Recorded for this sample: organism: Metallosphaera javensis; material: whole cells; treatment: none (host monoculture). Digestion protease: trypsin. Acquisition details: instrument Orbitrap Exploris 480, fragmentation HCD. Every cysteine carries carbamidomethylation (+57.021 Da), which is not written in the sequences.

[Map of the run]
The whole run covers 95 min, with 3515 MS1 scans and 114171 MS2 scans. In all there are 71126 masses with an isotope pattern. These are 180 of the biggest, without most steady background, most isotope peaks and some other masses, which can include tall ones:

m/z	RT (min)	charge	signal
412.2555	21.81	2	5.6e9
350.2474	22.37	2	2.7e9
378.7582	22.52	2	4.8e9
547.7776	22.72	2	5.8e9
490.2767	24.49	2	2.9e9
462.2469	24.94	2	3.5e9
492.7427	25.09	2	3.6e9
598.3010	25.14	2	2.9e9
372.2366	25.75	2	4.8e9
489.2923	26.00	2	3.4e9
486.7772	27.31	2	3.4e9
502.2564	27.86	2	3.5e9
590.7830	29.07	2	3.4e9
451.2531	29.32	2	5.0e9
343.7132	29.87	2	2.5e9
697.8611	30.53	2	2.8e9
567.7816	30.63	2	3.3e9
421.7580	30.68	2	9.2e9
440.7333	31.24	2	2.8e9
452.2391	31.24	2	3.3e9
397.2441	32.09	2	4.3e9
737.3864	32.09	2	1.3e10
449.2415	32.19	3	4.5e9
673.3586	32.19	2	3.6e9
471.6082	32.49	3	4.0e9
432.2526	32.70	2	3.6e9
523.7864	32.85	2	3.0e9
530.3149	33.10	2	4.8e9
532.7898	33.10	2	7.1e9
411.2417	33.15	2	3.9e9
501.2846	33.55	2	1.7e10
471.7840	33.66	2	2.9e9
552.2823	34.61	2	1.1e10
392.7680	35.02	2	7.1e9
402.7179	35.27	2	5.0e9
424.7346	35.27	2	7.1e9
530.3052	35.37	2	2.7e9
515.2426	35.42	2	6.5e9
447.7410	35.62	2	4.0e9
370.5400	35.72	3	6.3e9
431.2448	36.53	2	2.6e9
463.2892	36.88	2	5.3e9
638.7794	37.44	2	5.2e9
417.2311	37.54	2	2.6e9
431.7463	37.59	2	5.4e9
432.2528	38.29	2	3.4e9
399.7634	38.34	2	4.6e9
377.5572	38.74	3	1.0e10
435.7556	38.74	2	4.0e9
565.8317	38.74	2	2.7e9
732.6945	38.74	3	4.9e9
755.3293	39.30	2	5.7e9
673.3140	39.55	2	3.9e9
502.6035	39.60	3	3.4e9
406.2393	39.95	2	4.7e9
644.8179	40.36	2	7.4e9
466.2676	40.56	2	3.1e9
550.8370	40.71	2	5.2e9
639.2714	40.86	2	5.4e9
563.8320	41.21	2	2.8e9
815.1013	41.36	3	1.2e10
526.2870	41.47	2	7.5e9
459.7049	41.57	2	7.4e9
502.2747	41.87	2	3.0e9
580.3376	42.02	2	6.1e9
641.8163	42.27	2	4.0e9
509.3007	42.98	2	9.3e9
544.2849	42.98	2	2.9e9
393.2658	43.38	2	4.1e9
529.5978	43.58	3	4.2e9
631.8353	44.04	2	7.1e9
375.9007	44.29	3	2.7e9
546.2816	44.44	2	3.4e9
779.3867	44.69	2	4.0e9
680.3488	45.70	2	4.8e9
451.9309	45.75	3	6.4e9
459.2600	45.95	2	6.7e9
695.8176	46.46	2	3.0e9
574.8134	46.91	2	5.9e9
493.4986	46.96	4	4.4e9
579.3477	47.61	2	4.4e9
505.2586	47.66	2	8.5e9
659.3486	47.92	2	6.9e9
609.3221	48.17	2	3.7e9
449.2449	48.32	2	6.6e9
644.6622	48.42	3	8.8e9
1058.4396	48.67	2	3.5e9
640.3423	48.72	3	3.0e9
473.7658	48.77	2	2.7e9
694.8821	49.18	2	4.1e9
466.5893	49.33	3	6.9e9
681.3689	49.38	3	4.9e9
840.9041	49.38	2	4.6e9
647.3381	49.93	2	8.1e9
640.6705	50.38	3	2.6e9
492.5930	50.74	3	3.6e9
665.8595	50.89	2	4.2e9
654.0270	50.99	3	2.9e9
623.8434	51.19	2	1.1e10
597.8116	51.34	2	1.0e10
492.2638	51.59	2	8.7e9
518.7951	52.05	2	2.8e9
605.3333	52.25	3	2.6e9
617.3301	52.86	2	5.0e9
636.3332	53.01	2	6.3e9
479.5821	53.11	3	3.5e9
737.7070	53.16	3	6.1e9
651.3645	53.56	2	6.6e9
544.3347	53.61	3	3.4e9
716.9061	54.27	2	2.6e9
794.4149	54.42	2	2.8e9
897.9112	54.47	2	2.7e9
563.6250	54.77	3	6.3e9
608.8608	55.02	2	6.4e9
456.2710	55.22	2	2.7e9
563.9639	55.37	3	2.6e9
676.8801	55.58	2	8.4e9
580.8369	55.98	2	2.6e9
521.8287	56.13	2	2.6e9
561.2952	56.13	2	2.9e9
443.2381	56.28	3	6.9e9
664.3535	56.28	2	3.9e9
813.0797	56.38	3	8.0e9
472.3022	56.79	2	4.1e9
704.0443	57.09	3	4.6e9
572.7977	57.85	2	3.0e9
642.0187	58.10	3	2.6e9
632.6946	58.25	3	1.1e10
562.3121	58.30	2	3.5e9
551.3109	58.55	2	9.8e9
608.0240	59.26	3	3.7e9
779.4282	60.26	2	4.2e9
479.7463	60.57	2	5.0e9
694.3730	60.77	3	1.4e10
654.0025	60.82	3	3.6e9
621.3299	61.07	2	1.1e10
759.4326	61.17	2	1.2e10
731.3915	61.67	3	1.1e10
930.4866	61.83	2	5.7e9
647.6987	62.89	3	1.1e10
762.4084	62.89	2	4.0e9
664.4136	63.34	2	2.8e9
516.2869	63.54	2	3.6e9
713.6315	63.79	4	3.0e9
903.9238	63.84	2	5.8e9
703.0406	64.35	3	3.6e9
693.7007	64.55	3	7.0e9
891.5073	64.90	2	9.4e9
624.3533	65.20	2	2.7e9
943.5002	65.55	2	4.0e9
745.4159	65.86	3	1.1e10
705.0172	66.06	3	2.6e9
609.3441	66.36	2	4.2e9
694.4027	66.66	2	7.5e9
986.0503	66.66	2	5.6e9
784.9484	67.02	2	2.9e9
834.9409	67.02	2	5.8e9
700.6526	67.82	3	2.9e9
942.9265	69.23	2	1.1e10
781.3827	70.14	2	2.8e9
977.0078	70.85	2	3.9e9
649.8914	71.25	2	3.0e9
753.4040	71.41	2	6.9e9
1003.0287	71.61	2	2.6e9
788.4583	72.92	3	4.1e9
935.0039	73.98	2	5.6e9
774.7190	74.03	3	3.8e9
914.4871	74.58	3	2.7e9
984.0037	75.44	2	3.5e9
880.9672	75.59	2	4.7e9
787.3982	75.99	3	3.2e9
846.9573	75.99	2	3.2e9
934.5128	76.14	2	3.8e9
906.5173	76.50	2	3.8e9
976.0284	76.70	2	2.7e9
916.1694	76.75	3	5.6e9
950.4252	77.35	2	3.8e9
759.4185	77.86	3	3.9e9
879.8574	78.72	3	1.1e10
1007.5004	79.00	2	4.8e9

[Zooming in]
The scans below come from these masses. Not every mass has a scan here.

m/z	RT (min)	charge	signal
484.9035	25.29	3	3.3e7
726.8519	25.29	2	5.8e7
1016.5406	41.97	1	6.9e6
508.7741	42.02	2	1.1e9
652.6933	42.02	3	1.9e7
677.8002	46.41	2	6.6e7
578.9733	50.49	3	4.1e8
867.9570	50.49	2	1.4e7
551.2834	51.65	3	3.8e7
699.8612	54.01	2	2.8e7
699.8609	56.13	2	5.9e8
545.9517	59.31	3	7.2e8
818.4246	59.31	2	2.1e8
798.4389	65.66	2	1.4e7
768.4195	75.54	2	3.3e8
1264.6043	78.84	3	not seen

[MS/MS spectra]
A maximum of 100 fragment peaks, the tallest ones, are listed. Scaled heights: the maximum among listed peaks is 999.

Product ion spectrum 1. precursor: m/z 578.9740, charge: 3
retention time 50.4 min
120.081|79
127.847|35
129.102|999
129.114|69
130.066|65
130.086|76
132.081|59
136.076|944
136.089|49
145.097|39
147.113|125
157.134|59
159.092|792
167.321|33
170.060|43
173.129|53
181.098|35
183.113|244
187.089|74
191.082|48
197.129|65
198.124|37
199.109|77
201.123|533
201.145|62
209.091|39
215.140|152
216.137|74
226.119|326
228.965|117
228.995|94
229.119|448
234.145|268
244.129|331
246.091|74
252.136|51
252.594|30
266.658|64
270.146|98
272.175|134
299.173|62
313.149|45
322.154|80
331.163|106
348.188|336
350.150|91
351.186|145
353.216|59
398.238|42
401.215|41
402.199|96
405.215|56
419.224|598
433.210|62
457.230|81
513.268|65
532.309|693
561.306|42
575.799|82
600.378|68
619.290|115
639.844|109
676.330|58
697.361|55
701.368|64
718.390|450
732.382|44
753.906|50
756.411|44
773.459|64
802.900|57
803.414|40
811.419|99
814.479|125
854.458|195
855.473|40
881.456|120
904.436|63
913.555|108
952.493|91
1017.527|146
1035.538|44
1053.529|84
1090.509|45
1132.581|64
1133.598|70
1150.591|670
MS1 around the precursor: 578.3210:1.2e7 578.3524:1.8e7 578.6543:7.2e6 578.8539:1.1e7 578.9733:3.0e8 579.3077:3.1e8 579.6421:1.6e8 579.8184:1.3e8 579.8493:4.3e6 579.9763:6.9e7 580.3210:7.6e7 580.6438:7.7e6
Ions assigned: no assignments
Top candidate: none found

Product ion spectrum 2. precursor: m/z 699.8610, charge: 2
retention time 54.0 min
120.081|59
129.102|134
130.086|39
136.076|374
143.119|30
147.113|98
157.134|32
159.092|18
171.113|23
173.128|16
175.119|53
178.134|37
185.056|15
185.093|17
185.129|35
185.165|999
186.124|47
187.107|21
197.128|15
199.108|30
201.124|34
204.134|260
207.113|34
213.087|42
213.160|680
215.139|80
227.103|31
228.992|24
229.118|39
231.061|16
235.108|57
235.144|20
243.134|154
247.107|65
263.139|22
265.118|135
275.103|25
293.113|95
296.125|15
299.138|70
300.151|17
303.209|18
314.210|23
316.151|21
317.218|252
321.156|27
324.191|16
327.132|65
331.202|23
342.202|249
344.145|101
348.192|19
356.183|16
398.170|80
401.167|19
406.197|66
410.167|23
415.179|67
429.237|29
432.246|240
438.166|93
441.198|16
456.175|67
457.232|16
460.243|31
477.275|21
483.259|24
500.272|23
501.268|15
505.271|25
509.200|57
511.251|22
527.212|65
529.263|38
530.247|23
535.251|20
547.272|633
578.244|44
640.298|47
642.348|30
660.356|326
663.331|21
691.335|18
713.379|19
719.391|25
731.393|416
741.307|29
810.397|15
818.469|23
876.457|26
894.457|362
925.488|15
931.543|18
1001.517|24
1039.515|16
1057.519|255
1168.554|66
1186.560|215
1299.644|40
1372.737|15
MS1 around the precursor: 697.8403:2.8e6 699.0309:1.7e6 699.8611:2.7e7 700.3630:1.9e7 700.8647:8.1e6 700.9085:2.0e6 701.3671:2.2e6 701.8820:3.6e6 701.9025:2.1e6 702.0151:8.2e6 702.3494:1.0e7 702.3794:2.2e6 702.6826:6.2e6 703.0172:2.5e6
Ions assigned: no assignments
Top candidate: not identified

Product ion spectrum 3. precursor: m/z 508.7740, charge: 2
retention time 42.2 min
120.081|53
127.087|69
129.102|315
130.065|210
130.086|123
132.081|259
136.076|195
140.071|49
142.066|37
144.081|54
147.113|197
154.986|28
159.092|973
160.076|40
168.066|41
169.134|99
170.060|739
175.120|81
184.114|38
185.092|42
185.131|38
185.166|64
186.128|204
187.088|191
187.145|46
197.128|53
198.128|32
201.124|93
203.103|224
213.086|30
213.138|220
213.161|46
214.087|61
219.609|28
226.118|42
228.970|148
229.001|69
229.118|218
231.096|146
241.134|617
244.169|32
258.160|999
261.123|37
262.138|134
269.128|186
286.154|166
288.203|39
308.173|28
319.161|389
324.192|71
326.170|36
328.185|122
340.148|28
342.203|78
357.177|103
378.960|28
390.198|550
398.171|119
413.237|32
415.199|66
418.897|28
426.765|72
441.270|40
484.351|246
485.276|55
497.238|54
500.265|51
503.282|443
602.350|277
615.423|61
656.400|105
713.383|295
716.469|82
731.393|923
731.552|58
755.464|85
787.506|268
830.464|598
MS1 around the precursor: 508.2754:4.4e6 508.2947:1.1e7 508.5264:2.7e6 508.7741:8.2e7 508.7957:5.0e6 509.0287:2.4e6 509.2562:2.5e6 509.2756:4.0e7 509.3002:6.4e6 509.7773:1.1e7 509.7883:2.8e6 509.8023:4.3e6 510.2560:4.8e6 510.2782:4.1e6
Ions assigned: y1 +K (147.11), y2 +D (262.14), y3 +G (319.16), y4 +A (390.20), y5 +L (503.28), y6 +V (602.35), y7 +E (731.39), y8 +V (830.46), b2 +WV (286.15), b3 +E (415.20), y1-H2O (129.10), y1-NH3 (130.09), y4-NH3++ (187.09), y5-H2O (485.28), y7-H2O (713.38), a2 (258.16), prec-NH3++ (500.27), internal VL-CO (185.17), internal VE-CO (201.12), internal VL (213.16), internal VE (229.12), internal EVL-H2O (324.19), internal VEV (328.19), internal EVL (342.20), internal LAGD (357.18), internal EVLA (413.24), internal VEVL (441.27), Imm-W (159.09)
Top candidate: WVEVLAGDK
Est. probability: 99%

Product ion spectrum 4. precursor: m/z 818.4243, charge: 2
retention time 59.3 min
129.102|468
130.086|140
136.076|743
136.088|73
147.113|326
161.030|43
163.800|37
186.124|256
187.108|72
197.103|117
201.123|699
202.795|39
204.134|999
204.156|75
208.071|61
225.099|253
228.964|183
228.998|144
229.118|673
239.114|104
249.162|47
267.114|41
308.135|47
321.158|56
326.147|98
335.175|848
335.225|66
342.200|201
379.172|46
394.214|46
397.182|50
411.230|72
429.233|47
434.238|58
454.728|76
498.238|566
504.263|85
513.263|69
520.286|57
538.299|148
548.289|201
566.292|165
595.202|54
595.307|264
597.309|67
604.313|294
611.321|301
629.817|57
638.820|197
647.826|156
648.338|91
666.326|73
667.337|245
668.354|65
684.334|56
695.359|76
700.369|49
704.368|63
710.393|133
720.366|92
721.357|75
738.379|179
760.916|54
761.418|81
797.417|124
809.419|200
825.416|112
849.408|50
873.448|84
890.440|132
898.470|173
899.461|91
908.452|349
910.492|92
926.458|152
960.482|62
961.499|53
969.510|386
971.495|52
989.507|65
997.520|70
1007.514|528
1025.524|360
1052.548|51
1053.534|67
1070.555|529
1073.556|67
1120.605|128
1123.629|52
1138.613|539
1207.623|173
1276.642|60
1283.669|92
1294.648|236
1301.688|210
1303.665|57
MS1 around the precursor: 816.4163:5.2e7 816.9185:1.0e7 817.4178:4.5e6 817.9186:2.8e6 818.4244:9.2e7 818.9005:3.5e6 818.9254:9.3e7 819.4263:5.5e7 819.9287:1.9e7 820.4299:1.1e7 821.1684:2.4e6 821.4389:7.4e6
Ions assigned: y1 +K (147.11), y2 +G (204.13), y3 +M (335.18), y4 +Y (498.24), y5 +L (611.32), y6 +V (710.39), y8 +ST (898.47), y9 +A (969.51), y10 +T (1070.56), y11 +H (1207.62), y11++ (604.31), y12 +S (1294.65), y12++ (647.83), y13++ +L (704.37), y14++ +L (760.92), b2 +DL (229.12), b3 +L (342.20), b4 +S (429.23), b5 +H (566.29), b6 +T (667.34), b7 +A (738.38), b8 +S (825.42), b9 +T (926.46), b10 +V (1025.52), b10++ (513.26), b11 +L (1138.61), b12 +Y (1301.69), y1-H2O (129.10), y1-NH3 (130.09), y2-H2O (186.12), y2-NH3 (187.11), y10-H2O (1052.55), y10-NH3 (1053.53), y11-H2O++ (595.31), y12-H2O (1276.64), y12-H2O++ (638.82), y13-H2O++ (695.36), b4-H2O (411.23), b5-H2O (548.29), b7-H2O (720.37), b9-H2O (908.45), b9-H2O++ (454.73), b10-H2O (1007.51), b10-H2O++ (504.26), b11-H2O (1120.61), b12-H2O (1283.67), a2 (201.12), a5 (538.30), a8 (797.42), prec-H2O++ (809.42), internal SH-CO (197.10), internal SH (225.10), internal HT (239.11), internal SHT-H2O (308.14), internal SHT (326.15), internal SHTA (397.18), Imm-Y (136.08), y14++ isotope (761.42)
Top candidate: DLLSHTASTVLYMGK
Est. probability: 99%

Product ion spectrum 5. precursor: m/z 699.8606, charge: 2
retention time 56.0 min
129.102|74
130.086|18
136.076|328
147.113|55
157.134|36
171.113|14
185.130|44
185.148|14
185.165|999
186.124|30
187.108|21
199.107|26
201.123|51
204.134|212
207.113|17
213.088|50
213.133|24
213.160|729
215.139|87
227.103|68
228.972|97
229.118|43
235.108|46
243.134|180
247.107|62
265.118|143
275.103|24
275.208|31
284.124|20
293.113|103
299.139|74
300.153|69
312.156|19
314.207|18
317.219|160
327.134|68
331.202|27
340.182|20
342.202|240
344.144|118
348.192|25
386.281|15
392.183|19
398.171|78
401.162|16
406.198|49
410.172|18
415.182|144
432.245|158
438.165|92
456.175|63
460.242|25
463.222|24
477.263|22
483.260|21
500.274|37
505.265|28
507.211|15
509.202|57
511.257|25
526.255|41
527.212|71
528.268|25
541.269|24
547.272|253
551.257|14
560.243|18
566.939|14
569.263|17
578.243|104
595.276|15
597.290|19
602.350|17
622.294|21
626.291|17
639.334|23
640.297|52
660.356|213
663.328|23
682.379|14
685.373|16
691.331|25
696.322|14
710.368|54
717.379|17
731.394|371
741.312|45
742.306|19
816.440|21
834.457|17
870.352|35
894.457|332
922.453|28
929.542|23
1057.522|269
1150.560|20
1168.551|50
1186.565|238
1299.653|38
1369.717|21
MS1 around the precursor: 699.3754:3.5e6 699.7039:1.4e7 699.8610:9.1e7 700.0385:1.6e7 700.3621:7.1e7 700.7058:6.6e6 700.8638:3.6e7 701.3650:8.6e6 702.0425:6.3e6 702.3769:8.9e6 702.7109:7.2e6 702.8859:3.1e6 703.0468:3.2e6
Ions assigned: no assignments
Top candidate: no confident match

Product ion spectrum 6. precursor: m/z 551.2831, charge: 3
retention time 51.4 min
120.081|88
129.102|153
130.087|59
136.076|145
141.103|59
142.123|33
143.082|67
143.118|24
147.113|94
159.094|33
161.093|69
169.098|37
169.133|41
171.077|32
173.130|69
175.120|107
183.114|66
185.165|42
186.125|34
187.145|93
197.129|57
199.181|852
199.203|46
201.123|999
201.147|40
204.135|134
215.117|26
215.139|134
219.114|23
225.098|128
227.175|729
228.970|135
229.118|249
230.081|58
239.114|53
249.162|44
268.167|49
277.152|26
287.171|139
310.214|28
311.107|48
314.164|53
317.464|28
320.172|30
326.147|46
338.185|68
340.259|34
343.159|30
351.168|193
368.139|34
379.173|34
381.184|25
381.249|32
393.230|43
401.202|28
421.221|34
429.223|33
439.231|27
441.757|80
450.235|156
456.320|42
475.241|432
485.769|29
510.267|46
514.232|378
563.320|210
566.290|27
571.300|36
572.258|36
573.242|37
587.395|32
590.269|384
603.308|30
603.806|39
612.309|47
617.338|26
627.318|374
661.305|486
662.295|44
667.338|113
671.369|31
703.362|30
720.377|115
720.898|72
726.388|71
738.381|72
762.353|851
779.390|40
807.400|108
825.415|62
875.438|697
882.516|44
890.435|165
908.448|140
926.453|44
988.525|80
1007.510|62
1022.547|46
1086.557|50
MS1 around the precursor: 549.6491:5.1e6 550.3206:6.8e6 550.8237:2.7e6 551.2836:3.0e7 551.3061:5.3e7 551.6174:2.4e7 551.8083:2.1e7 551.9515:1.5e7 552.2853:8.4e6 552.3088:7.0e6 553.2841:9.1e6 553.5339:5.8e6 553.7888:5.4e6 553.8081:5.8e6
Compared with scan 4, the neutral mass is about 15.99 Da heavier. The peaks in common include that scan's b2, b5, b6, b7, b8, b9, y1 and y2. Moved by the same mass: that scan's y3 to 351.17, y4 to 514.23, y5 to 627.32, y6 to 726.39, y10 to 1086.56.
Ions assigned: y1 +K (147.11), y2 +G (204.14), y3 +M(+15.99) (351.17), y4 +Y (514.23), y5 +L (627.32), y5++ (314.16), y6 +V (726.39), y10 (1086.56), y11++ +H (612.31), b2 +DL (229.12), b5 +LSH (566.29), b6 +T (667.34), b7 +A (738.38), b8 +S (825.42), b9 +T (926.45), y1-H2O (129.10), y1-NH3 (130.09), y2-H2O (186.13), y3-CH4SO (287.17), y4-CH4SO (450.24), y5-CH4SO (563.32), y10-CH4SO (1022.55), y11-H2O++ (603.31), y11-NH3++ (603.81), y13-H2O++ (703.36), b7-H2O (720.38), b8-H2O (807.40), b9-H2O (908.45), b10-H2O (1007.51), a2 (201.12), internal LSH-H2O (320.17), internal SHT (326.15), internal LSH (338.19), internal LSHT (439.23), Imm-Y (136.08)
Top candidate: DLLSHTASTVLYM(+15.99)GK
Est. probability: 99%
Likely interfering peptide: LLITADGGWR, 2+, precursor 551.31. Ions: y1 (175.12), b2 (227.18), b3 (340.26), y4 (475.24), y5 (590.27), y6 (661.31), y7 (762.35), y8 (875.44), y9 (988.53)

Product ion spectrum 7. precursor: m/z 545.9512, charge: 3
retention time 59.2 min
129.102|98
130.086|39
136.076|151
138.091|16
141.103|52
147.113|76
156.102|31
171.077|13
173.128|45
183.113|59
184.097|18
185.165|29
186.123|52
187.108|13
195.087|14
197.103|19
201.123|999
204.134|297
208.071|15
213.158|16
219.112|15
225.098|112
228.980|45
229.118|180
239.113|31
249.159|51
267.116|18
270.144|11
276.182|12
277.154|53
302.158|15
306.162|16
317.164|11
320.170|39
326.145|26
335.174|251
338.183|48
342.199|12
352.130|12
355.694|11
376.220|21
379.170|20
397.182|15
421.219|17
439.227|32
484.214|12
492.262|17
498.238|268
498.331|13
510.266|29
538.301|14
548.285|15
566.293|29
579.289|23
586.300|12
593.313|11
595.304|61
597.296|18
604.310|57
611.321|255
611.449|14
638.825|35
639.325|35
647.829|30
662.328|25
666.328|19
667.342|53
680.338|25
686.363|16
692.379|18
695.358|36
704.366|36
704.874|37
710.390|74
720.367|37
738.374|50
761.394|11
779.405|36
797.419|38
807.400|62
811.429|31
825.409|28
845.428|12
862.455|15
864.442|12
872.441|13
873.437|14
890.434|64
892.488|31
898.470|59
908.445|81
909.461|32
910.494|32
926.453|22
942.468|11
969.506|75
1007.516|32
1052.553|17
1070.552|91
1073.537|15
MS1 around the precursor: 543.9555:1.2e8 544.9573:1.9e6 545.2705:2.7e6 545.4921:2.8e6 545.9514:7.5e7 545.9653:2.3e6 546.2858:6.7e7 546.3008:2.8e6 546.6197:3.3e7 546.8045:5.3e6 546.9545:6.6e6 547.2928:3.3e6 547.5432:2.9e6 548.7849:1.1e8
Same neutral mass as scan 4, in a different charge state and at about the same time. The peaks in common include scan 4's y5, y6, y8, y9, y10, y11++, y12++ and y13++.
Ions assigned: y1 +K (147.11), y2 +G (204.13), y3 +M (335.17), y4 +Y (498.24), y5 +L (611.32), y5++ (306.16), y6 +V (710.39), y6++ (355.69), y8 +ST (898.47), y9 +A (969.51), y10 +T (1070.55), y11++ +H (604.31), y12++ +S (647.83), y13++ +L (704.37), b2 +DL (229.12), b3 +L (342.20), b5 +SH (566.29), b6 +T (667.34), b7 +A (738.37), b8 +S (825.41), b9 +T (926.45), y1-H2O (129.10), y1-NH3 (130.09), y2-H2O (186.12), y2-NH3 (187.11), y3-H2O (317.16), y10-H2O (1052.55), y11-H2O++ (595.30), y12-H2O++ (638.83), y13-H2O++ (695.36), b5-H2O (548.29), b7-H2O (720.37), b8-H2O (807.40), b9-H2O (908.45), b10-H2O (1007.52), a2 (201.12), a5 (538.30), a8 (797.42), internal VL-CO (185.17), internal SH-CO (197.10), internal VL (213.16), internal SH (225.10), internal HT (239.11), internal LY-CO (249.16), internal LY (277.15), internal LSH-H2O (320.17), internal SHT (326.15), internal LSH (338.18), internal YMG (352.13), internal VLY (376.22), internal SHTA (397.18), internal LSHT (439.23), Imm-Y (136.08), y12-H2O++ isotope (639.33)
Top candidate: DLLSHTASTVLYMGK
Est. probability: 99%

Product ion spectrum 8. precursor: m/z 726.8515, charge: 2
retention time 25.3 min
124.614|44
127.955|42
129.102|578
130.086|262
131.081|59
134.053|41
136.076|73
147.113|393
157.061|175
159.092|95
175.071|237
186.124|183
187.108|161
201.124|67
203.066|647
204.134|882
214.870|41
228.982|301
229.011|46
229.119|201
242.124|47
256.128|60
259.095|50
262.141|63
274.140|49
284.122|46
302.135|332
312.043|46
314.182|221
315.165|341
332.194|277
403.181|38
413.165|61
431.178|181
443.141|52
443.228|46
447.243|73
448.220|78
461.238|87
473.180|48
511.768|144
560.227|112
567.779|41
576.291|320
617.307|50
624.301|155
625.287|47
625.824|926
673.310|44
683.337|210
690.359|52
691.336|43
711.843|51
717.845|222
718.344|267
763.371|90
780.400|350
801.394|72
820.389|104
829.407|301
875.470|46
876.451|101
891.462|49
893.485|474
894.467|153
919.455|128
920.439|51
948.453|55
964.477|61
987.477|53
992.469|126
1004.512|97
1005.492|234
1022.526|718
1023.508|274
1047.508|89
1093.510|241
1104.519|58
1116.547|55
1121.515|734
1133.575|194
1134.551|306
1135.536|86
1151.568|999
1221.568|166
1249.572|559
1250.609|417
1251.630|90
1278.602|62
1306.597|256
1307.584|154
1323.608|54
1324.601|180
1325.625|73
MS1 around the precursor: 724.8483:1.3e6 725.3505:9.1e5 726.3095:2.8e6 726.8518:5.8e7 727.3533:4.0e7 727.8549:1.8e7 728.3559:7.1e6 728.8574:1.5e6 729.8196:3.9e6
Ions assigned: y1 +K (147.11), y2 +G (204.13), y3 +Q (332.19), y4 +E (461.24), y5 +Y (624.30), y6 +R (780.40), y7 +L (893.49), y7++ (447.24), y8 +E (1022.53), y8++ (511.77), y9 +E (1151.57), y9++ (576.29), y10++ +V (625.82), y11++ +D (683.34), b2 +SD (203.07), b3 +V (302.14), b4 +E (431.18), b5 +E (560.23), b6 +L (673.31), b7 +R (829.41), b8 +Y (992.47), b9 +E (1121.52), b10 +Q (1249.57), b10++ (625.29), b11 +G (1306.60), y1-H2O (129.10), y1-NH3 (130.09), y2-H2O (186.12), y2-NH3 (187.11), y3-H2O (314.18), y3-NH3 (315.17), y4-H2O (443.23), y6-NH3 (763.37), y7-H2O (875.47), y7-NH3 (876.45), y8-H2O (1004.51), y8-NH3 (1005.49), y9-NH3 (1134.55), y9-NH3++ (567.78), y10-NH3++ (617.31), b3-H2O (284.12), b4-H2O (413.17), a2 (175.07), a3 (274.14), a4 (403.18), a8 (964.48), a11 (1278.60), prec-H2O++ (717.85), prec-NH3++ (718.34), internal VE-CO (201.12), internal VE (229.12), internal EE (259.10), Imm-Y (136.08)
Top candidate: SDVEELRYEQGK
Est. probability: 99%

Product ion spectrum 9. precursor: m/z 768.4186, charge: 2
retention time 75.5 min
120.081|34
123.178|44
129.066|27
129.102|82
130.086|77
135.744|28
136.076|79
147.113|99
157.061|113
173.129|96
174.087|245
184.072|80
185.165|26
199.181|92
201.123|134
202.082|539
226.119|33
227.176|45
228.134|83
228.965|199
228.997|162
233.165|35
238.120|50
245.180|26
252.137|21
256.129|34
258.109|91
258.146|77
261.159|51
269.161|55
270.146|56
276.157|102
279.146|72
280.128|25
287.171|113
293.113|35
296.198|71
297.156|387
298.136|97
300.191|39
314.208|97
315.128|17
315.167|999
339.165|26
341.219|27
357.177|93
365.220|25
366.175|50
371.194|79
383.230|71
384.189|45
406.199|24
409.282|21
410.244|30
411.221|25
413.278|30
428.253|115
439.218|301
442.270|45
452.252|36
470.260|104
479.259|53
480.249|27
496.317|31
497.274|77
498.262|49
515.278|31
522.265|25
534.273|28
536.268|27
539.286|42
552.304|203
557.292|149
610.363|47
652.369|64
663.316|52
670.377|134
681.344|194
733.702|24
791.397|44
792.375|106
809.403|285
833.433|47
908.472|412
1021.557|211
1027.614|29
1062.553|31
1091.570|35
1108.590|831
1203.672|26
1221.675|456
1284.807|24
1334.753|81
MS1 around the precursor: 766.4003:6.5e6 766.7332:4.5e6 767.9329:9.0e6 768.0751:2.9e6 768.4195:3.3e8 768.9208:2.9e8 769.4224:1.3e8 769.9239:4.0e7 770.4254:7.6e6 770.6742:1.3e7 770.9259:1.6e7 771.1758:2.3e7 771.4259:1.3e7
Ions assigned: y1 +K (147.11), y2 +E (276.16), y3 +Y (439.22), y5 +E(+14.02)V (681.34), y6 +Q (809.40), y7 +V (908.47), y8 +L (1021.56), y9 +S (1108.59), y10 +L (1221.68), y11 +L (1334.75), b2 +NS (202.08), b3 +L (315.17), b4 +L (428.25), b5 +S (515.28), y1-H2O (129.10), y1-NH3 (130.09), y2-H2O (258.15), y6-H2O (791.40), y6-NH3 (792.38), y9-NH3 (1091.57), y10-H2O (1203.67), b2-H2O (184.07), b3-H2O (297.16), b3-NH3 (298.14), b4-H2O (410.24), b4-NH3 (411.22), b5-H2O (497.27), b5-NH3 (498.26), a2 (174.09), a3 (287.17), internal SL-CO (173.13), internal LL-CO (199.18), internal SL (201.12), internal LL (227.18), internal VQ (228.13), internal YE (293.11), internal SLL-H2O (296.20), internal SLV (300.19), internal SLL (314.21), internal LVQ (341.22), internal VQE(+14.02) (371.19), internal E(+14.02)VY (406.20), internal LSLV (413.28), internal VQE(+14.02)V (470.26), Imm-Y (136.08)
Top candidate: NSLLSLVQE(+14.02)VYEK
Est. probability: 30%

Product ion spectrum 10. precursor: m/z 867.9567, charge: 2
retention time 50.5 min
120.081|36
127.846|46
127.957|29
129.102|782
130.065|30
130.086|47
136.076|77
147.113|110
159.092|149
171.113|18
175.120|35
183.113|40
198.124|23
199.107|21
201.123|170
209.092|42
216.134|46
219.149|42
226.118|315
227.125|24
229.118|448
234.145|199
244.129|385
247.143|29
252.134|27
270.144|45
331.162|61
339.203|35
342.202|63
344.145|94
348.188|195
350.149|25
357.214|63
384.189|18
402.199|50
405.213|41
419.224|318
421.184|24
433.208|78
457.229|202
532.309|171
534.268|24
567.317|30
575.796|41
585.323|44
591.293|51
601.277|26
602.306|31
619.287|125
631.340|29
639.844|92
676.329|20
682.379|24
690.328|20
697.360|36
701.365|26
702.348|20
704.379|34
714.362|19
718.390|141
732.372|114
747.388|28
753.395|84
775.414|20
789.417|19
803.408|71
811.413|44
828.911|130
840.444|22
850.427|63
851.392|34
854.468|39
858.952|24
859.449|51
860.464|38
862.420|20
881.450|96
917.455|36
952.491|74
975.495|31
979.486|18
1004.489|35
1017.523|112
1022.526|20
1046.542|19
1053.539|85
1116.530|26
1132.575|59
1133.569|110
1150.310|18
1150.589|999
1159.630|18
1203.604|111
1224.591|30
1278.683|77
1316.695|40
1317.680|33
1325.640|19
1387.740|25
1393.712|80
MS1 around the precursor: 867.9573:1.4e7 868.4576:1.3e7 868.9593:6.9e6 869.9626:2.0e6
Ions assigned: no assignments
Top candidate: no peptide assigned

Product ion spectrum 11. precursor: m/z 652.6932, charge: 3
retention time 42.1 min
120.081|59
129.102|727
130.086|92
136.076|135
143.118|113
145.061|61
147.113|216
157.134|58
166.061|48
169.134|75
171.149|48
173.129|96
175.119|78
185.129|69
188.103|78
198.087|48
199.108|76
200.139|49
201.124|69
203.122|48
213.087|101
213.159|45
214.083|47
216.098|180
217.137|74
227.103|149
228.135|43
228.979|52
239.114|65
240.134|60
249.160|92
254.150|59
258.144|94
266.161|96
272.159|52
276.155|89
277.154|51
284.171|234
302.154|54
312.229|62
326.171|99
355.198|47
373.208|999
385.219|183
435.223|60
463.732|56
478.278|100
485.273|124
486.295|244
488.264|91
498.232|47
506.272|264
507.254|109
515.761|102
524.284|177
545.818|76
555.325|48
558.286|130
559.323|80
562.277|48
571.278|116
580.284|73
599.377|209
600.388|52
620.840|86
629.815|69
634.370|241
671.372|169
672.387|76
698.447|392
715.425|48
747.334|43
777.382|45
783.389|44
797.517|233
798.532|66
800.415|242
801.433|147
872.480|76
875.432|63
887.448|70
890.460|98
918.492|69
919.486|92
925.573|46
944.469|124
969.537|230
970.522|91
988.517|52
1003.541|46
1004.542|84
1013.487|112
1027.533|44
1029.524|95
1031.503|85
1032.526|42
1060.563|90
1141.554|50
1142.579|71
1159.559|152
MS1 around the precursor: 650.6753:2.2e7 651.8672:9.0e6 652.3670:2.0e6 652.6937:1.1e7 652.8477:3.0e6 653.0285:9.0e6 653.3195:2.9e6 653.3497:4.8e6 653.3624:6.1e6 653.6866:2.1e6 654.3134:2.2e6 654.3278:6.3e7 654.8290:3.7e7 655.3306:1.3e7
Ions assigned: y1 +K (147.11), y2 +E (276.16), y3 +P (373.21), y4 +L (486.30), y5 +L (599.38), y6 +V (698.45), y7 +V (797.52), y8 +Q (925.57), b2 +NT (216.10), b5 +EK(+14.02)A (558.29), b6 +L (671.37), b7 +E (800.42), b8 +S (887.45), b9 +G (944.47), b10 +S (1031.50), b11 +Q (1159.56), b11++ (580.28), b12++ +V (629.82), y1-H2O (129.10), y1-NH3 (130.09), y2-H2O (258.14), y3-H2O (355.20), b2-H2O (198.09), b7-NH3 (783.39), b8-H2O++ (435.22), b9-H2O++ (463.73), b10-H2O (1013.49), b10-H2O++ (507.25), b11-H2O (1141.55), b11-H2O++ (571.28), a2 (188.10), internal SG (145.06), internal AL-CO (157.13), internal AL (185.13), internal PE-CO (199.11), internal QV-CO (200.14), internal VL (213.16), internal PE (227.10), internal QV (228.14), internal EK(+14.02)-H2O (254.15), internal EK(+14.02) (272.16), internal VVL (312.23)
Top candidate: NTEK(+14.02)ALESGSQVVLLPEK
Est. probability: 65%
Not ruled out: NTE(+14.02)KALESGSQVVLLPEK [20%]
The doubt is over which residue is modified.

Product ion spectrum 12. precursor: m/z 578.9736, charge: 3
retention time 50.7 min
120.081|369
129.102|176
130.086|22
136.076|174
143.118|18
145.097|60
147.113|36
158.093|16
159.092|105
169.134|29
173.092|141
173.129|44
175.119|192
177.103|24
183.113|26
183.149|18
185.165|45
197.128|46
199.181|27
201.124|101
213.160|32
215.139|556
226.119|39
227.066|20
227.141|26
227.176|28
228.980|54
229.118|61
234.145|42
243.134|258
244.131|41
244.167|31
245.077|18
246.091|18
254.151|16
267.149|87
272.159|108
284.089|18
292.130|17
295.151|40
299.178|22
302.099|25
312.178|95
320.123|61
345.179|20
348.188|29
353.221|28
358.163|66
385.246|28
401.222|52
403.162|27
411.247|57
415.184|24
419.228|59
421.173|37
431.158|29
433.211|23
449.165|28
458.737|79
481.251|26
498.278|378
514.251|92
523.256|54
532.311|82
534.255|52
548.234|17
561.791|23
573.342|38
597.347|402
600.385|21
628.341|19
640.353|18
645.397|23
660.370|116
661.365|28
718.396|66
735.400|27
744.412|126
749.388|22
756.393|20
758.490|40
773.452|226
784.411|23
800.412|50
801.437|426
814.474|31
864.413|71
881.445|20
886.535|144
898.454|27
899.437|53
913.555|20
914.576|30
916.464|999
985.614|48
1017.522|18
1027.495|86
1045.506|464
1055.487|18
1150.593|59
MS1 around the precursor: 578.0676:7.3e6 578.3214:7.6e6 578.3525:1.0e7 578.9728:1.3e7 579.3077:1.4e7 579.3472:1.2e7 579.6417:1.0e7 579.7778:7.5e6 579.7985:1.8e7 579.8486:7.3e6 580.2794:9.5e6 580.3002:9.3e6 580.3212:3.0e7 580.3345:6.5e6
Ions assigned: no assignments
Top candidate: no peptide assigned

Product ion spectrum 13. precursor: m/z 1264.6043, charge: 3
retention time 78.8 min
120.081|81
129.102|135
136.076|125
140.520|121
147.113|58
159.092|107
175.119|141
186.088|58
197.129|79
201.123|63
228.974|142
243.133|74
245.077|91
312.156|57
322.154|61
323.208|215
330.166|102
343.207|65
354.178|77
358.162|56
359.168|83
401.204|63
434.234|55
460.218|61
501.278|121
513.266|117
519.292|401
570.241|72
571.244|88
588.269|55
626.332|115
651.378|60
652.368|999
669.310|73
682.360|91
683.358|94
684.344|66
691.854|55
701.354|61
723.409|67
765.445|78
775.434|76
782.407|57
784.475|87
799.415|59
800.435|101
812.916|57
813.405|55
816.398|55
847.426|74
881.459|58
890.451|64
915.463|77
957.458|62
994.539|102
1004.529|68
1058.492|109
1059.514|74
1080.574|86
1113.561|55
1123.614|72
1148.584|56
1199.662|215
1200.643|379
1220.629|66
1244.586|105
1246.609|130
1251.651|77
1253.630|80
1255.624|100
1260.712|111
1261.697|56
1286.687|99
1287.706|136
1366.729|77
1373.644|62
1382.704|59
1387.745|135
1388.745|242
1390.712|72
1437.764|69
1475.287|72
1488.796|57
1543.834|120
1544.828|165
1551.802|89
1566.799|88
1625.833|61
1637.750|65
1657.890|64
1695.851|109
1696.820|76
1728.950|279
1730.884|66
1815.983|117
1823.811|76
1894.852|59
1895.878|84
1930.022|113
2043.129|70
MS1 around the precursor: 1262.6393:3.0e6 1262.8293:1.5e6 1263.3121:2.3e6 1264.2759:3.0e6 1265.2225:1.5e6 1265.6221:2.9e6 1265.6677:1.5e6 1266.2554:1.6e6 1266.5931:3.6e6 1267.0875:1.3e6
Ions assigned: y1 +K (147.11), y8 (957.46), y9 +T (1058.49), y10 +W (1244.59), y11 +E (1373.64), y13 +TY (1637.75), y15 +GE (1823.81), y16 +A (1894.85), b5 (513.27), b7 +PI (723.41), b9 +GT (881.46), b10 +L (994.54), b11 +E (1123.61), b12 +Q (1251.65), b12++ (626.33), y1-H2O (129.10), y2-NH3 (201.12), b20-H2O++ (1004.53), Imm-Y (136.08), Imm-W (159.09)
Top candidate: PATDKPIGTLEQM(+15.99)LESAVAGETYEWTQMYPGYAK
Est. probability: 90%

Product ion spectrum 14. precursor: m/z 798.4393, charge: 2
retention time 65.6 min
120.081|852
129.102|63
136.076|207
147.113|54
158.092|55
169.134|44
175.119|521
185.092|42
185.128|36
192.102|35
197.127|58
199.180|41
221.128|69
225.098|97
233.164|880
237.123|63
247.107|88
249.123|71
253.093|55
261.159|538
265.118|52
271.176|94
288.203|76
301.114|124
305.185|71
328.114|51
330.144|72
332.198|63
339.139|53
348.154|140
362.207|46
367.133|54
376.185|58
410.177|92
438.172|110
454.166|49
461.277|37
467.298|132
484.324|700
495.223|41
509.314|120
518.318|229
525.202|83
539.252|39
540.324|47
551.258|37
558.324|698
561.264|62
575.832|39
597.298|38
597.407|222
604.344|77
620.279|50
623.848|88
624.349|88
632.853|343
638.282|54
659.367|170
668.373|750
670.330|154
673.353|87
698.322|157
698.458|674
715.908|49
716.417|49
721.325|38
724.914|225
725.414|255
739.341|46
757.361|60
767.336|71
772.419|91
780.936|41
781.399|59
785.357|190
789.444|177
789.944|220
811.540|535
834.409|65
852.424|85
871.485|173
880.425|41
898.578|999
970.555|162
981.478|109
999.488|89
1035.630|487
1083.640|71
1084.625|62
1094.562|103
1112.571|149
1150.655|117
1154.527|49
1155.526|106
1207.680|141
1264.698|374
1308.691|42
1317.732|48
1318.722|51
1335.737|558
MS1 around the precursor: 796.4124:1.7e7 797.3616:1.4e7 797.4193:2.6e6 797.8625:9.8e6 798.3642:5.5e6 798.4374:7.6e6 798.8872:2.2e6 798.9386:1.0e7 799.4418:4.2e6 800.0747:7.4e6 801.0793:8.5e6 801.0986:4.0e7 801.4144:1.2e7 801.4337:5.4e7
Ions assigned: y1 +R (175.12), y2 +L (288.20), y4 +PV (484.32), y5 +L (597.41), y6 +T (698.46), y7 +I (811.54), y8 +S (898.58), y9 +H (1035.63), y9++ (518.32), y10 +D (1150.66), y10++ (575.83), y11 +G (1207.68), y11++ (604.34), y12 +G (1264.70), y12++ (632.85), y13 +A (1335.74), y13++ (668.37), y14++ +I (724.91), b2 +FI (261.16), b3 +A (332.20), b6 +GGD (561.26), b7 +H (698.32), b8 +S (785.36), b10 +IT (999.49), b11 +L (1112.57), b13 +PV (1308.69), y1-NH3 (158.09), y2-NH3 (271.18), y4-NH3 (467.30), y9-H2O++ (509.31), y12-H2O++ (623.85), y13-H2O (1317.73), y13-H2O++ (659.37), y14-H2O++ (715.91), b9-H2O (880.43), b10-H2O (981.48), b11-H2O (1094.56), a2 (233.16), a7 (670.33), a8 (757.36), prec-H2O++ (789.44), internal PV-CO (169.13), internal IA (185.13), internal PV (197.13), internal HS (225.10), internal DH (253.09), internal AGGD (301.11), internal GGDH (367.13), Imm-F (120.08), y12-H2O++ isotope (624.35), y14++ isotope (725.41), prec-H2O++ isotope (789.94)
Top candidate: FIAGGDHSITLPVLR
Est. probability: 90%

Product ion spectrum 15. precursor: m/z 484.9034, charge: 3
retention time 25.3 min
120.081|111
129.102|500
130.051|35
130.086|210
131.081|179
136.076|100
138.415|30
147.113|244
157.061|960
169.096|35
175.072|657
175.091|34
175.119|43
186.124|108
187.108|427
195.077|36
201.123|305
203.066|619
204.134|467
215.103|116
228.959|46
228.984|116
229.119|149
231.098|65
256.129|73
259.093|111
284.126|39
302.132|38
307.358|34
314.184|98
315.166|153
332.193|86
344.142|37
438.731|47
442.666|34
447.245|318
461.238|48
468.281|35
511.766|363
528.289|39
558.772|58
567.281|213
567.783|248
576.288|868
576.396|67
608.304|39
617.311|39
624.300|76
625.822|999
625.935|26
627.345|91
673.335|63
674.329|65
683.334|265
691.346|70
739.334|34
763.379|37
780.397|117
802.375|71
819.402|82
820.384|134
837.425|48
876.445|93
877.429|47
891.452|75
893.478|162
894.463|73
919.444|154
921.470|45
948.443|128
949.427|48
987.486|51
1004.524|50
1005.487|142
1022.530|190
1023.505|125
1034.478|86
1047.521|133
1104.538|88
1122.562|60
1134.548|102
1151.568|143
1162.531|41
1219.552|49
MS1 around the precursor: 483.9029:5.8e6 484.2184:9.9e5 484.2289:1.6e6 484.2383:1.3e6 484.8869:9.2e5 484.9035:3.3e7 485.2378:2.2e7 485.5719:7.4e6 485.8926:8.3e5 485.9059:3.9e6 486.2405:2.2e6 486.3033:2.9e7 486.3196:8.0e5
Same neutral mass as scan 8, in a different charge state and at about the same time. The peaks in common include that scan's y7, y7++, y8, y8++, y9, y9++, y10++ and y11++.
Ions assigned: y1 +K (147.11), y2 +G (204.13), y3 +Q (332.19), y4 +E (461.24), y5 +Y (624.30), y6 +R (780.40), y7 +L (893.48), y7++ (447.25), y8 +E (1022.53), y8++ (511.77), y9 +E (1151.57), y9++ (576.29), y10++ +V (625.82), y11++ +D (683.33), b2 +SD (203.07), b3 +V (302.13), y1-H2O (129.10), y1-NH3 (130.09), y2-H2O (186.12), y2-NH3 (187.11), y3-H2O (314.18), y3-NH3 (315.17), y6-NH3 (763.38), y7-NH3++ (438.73), y8-H2O (1004.52), y9-NH3 (1134.55), y9-H2O++ (567.28), y10-NH3++ (617.31), y11-H2O++ (674.33), b3-H2O (284.13), a2 (175.07), internal VE-CO (201.12), internal DV (215.10), internal VE (229.12), internal EE-CO (231.10), internal EE (259.09), internal DVE (344.14), Imm-Y (136.08), y9-H2O++ isotope (567.78)
Top candidate: SDVEELRYEQGK
Est. probability: 99%

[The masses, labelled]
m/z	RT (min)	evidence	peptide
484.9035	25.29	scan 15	SDVEELRYEQGK
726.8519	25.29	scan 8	SDVEELRYEQGK
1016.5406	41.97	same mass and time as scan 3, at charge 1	WVEVLAGDK
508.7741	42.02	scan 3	WVEVLAGDK
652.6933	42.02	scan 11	NTEK(+14.02)ALESGSQVVLLPEK (site uncertain)
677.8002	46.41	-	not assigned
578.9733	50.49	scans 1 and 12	not assigned
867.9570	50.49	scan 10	not assigned
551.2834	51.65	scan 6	DLLSHTASTVLYM(+15.99)GK
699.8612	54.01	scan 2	not assigned
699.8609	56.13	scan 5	not assigned
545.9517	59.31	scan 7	DLLSHTASTVLYMGK
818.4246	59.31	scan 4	DLLSHTASTVLYMGK
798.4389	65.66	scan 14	FIAGGDHSITLPVLR
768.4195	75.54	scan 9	NSLLSLVQE(+14.02)VYEK (only a guess)
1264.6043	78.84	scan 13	PATDKPIGTLEQM(+15.99)LESAVAGETYEWTQMYPGYAK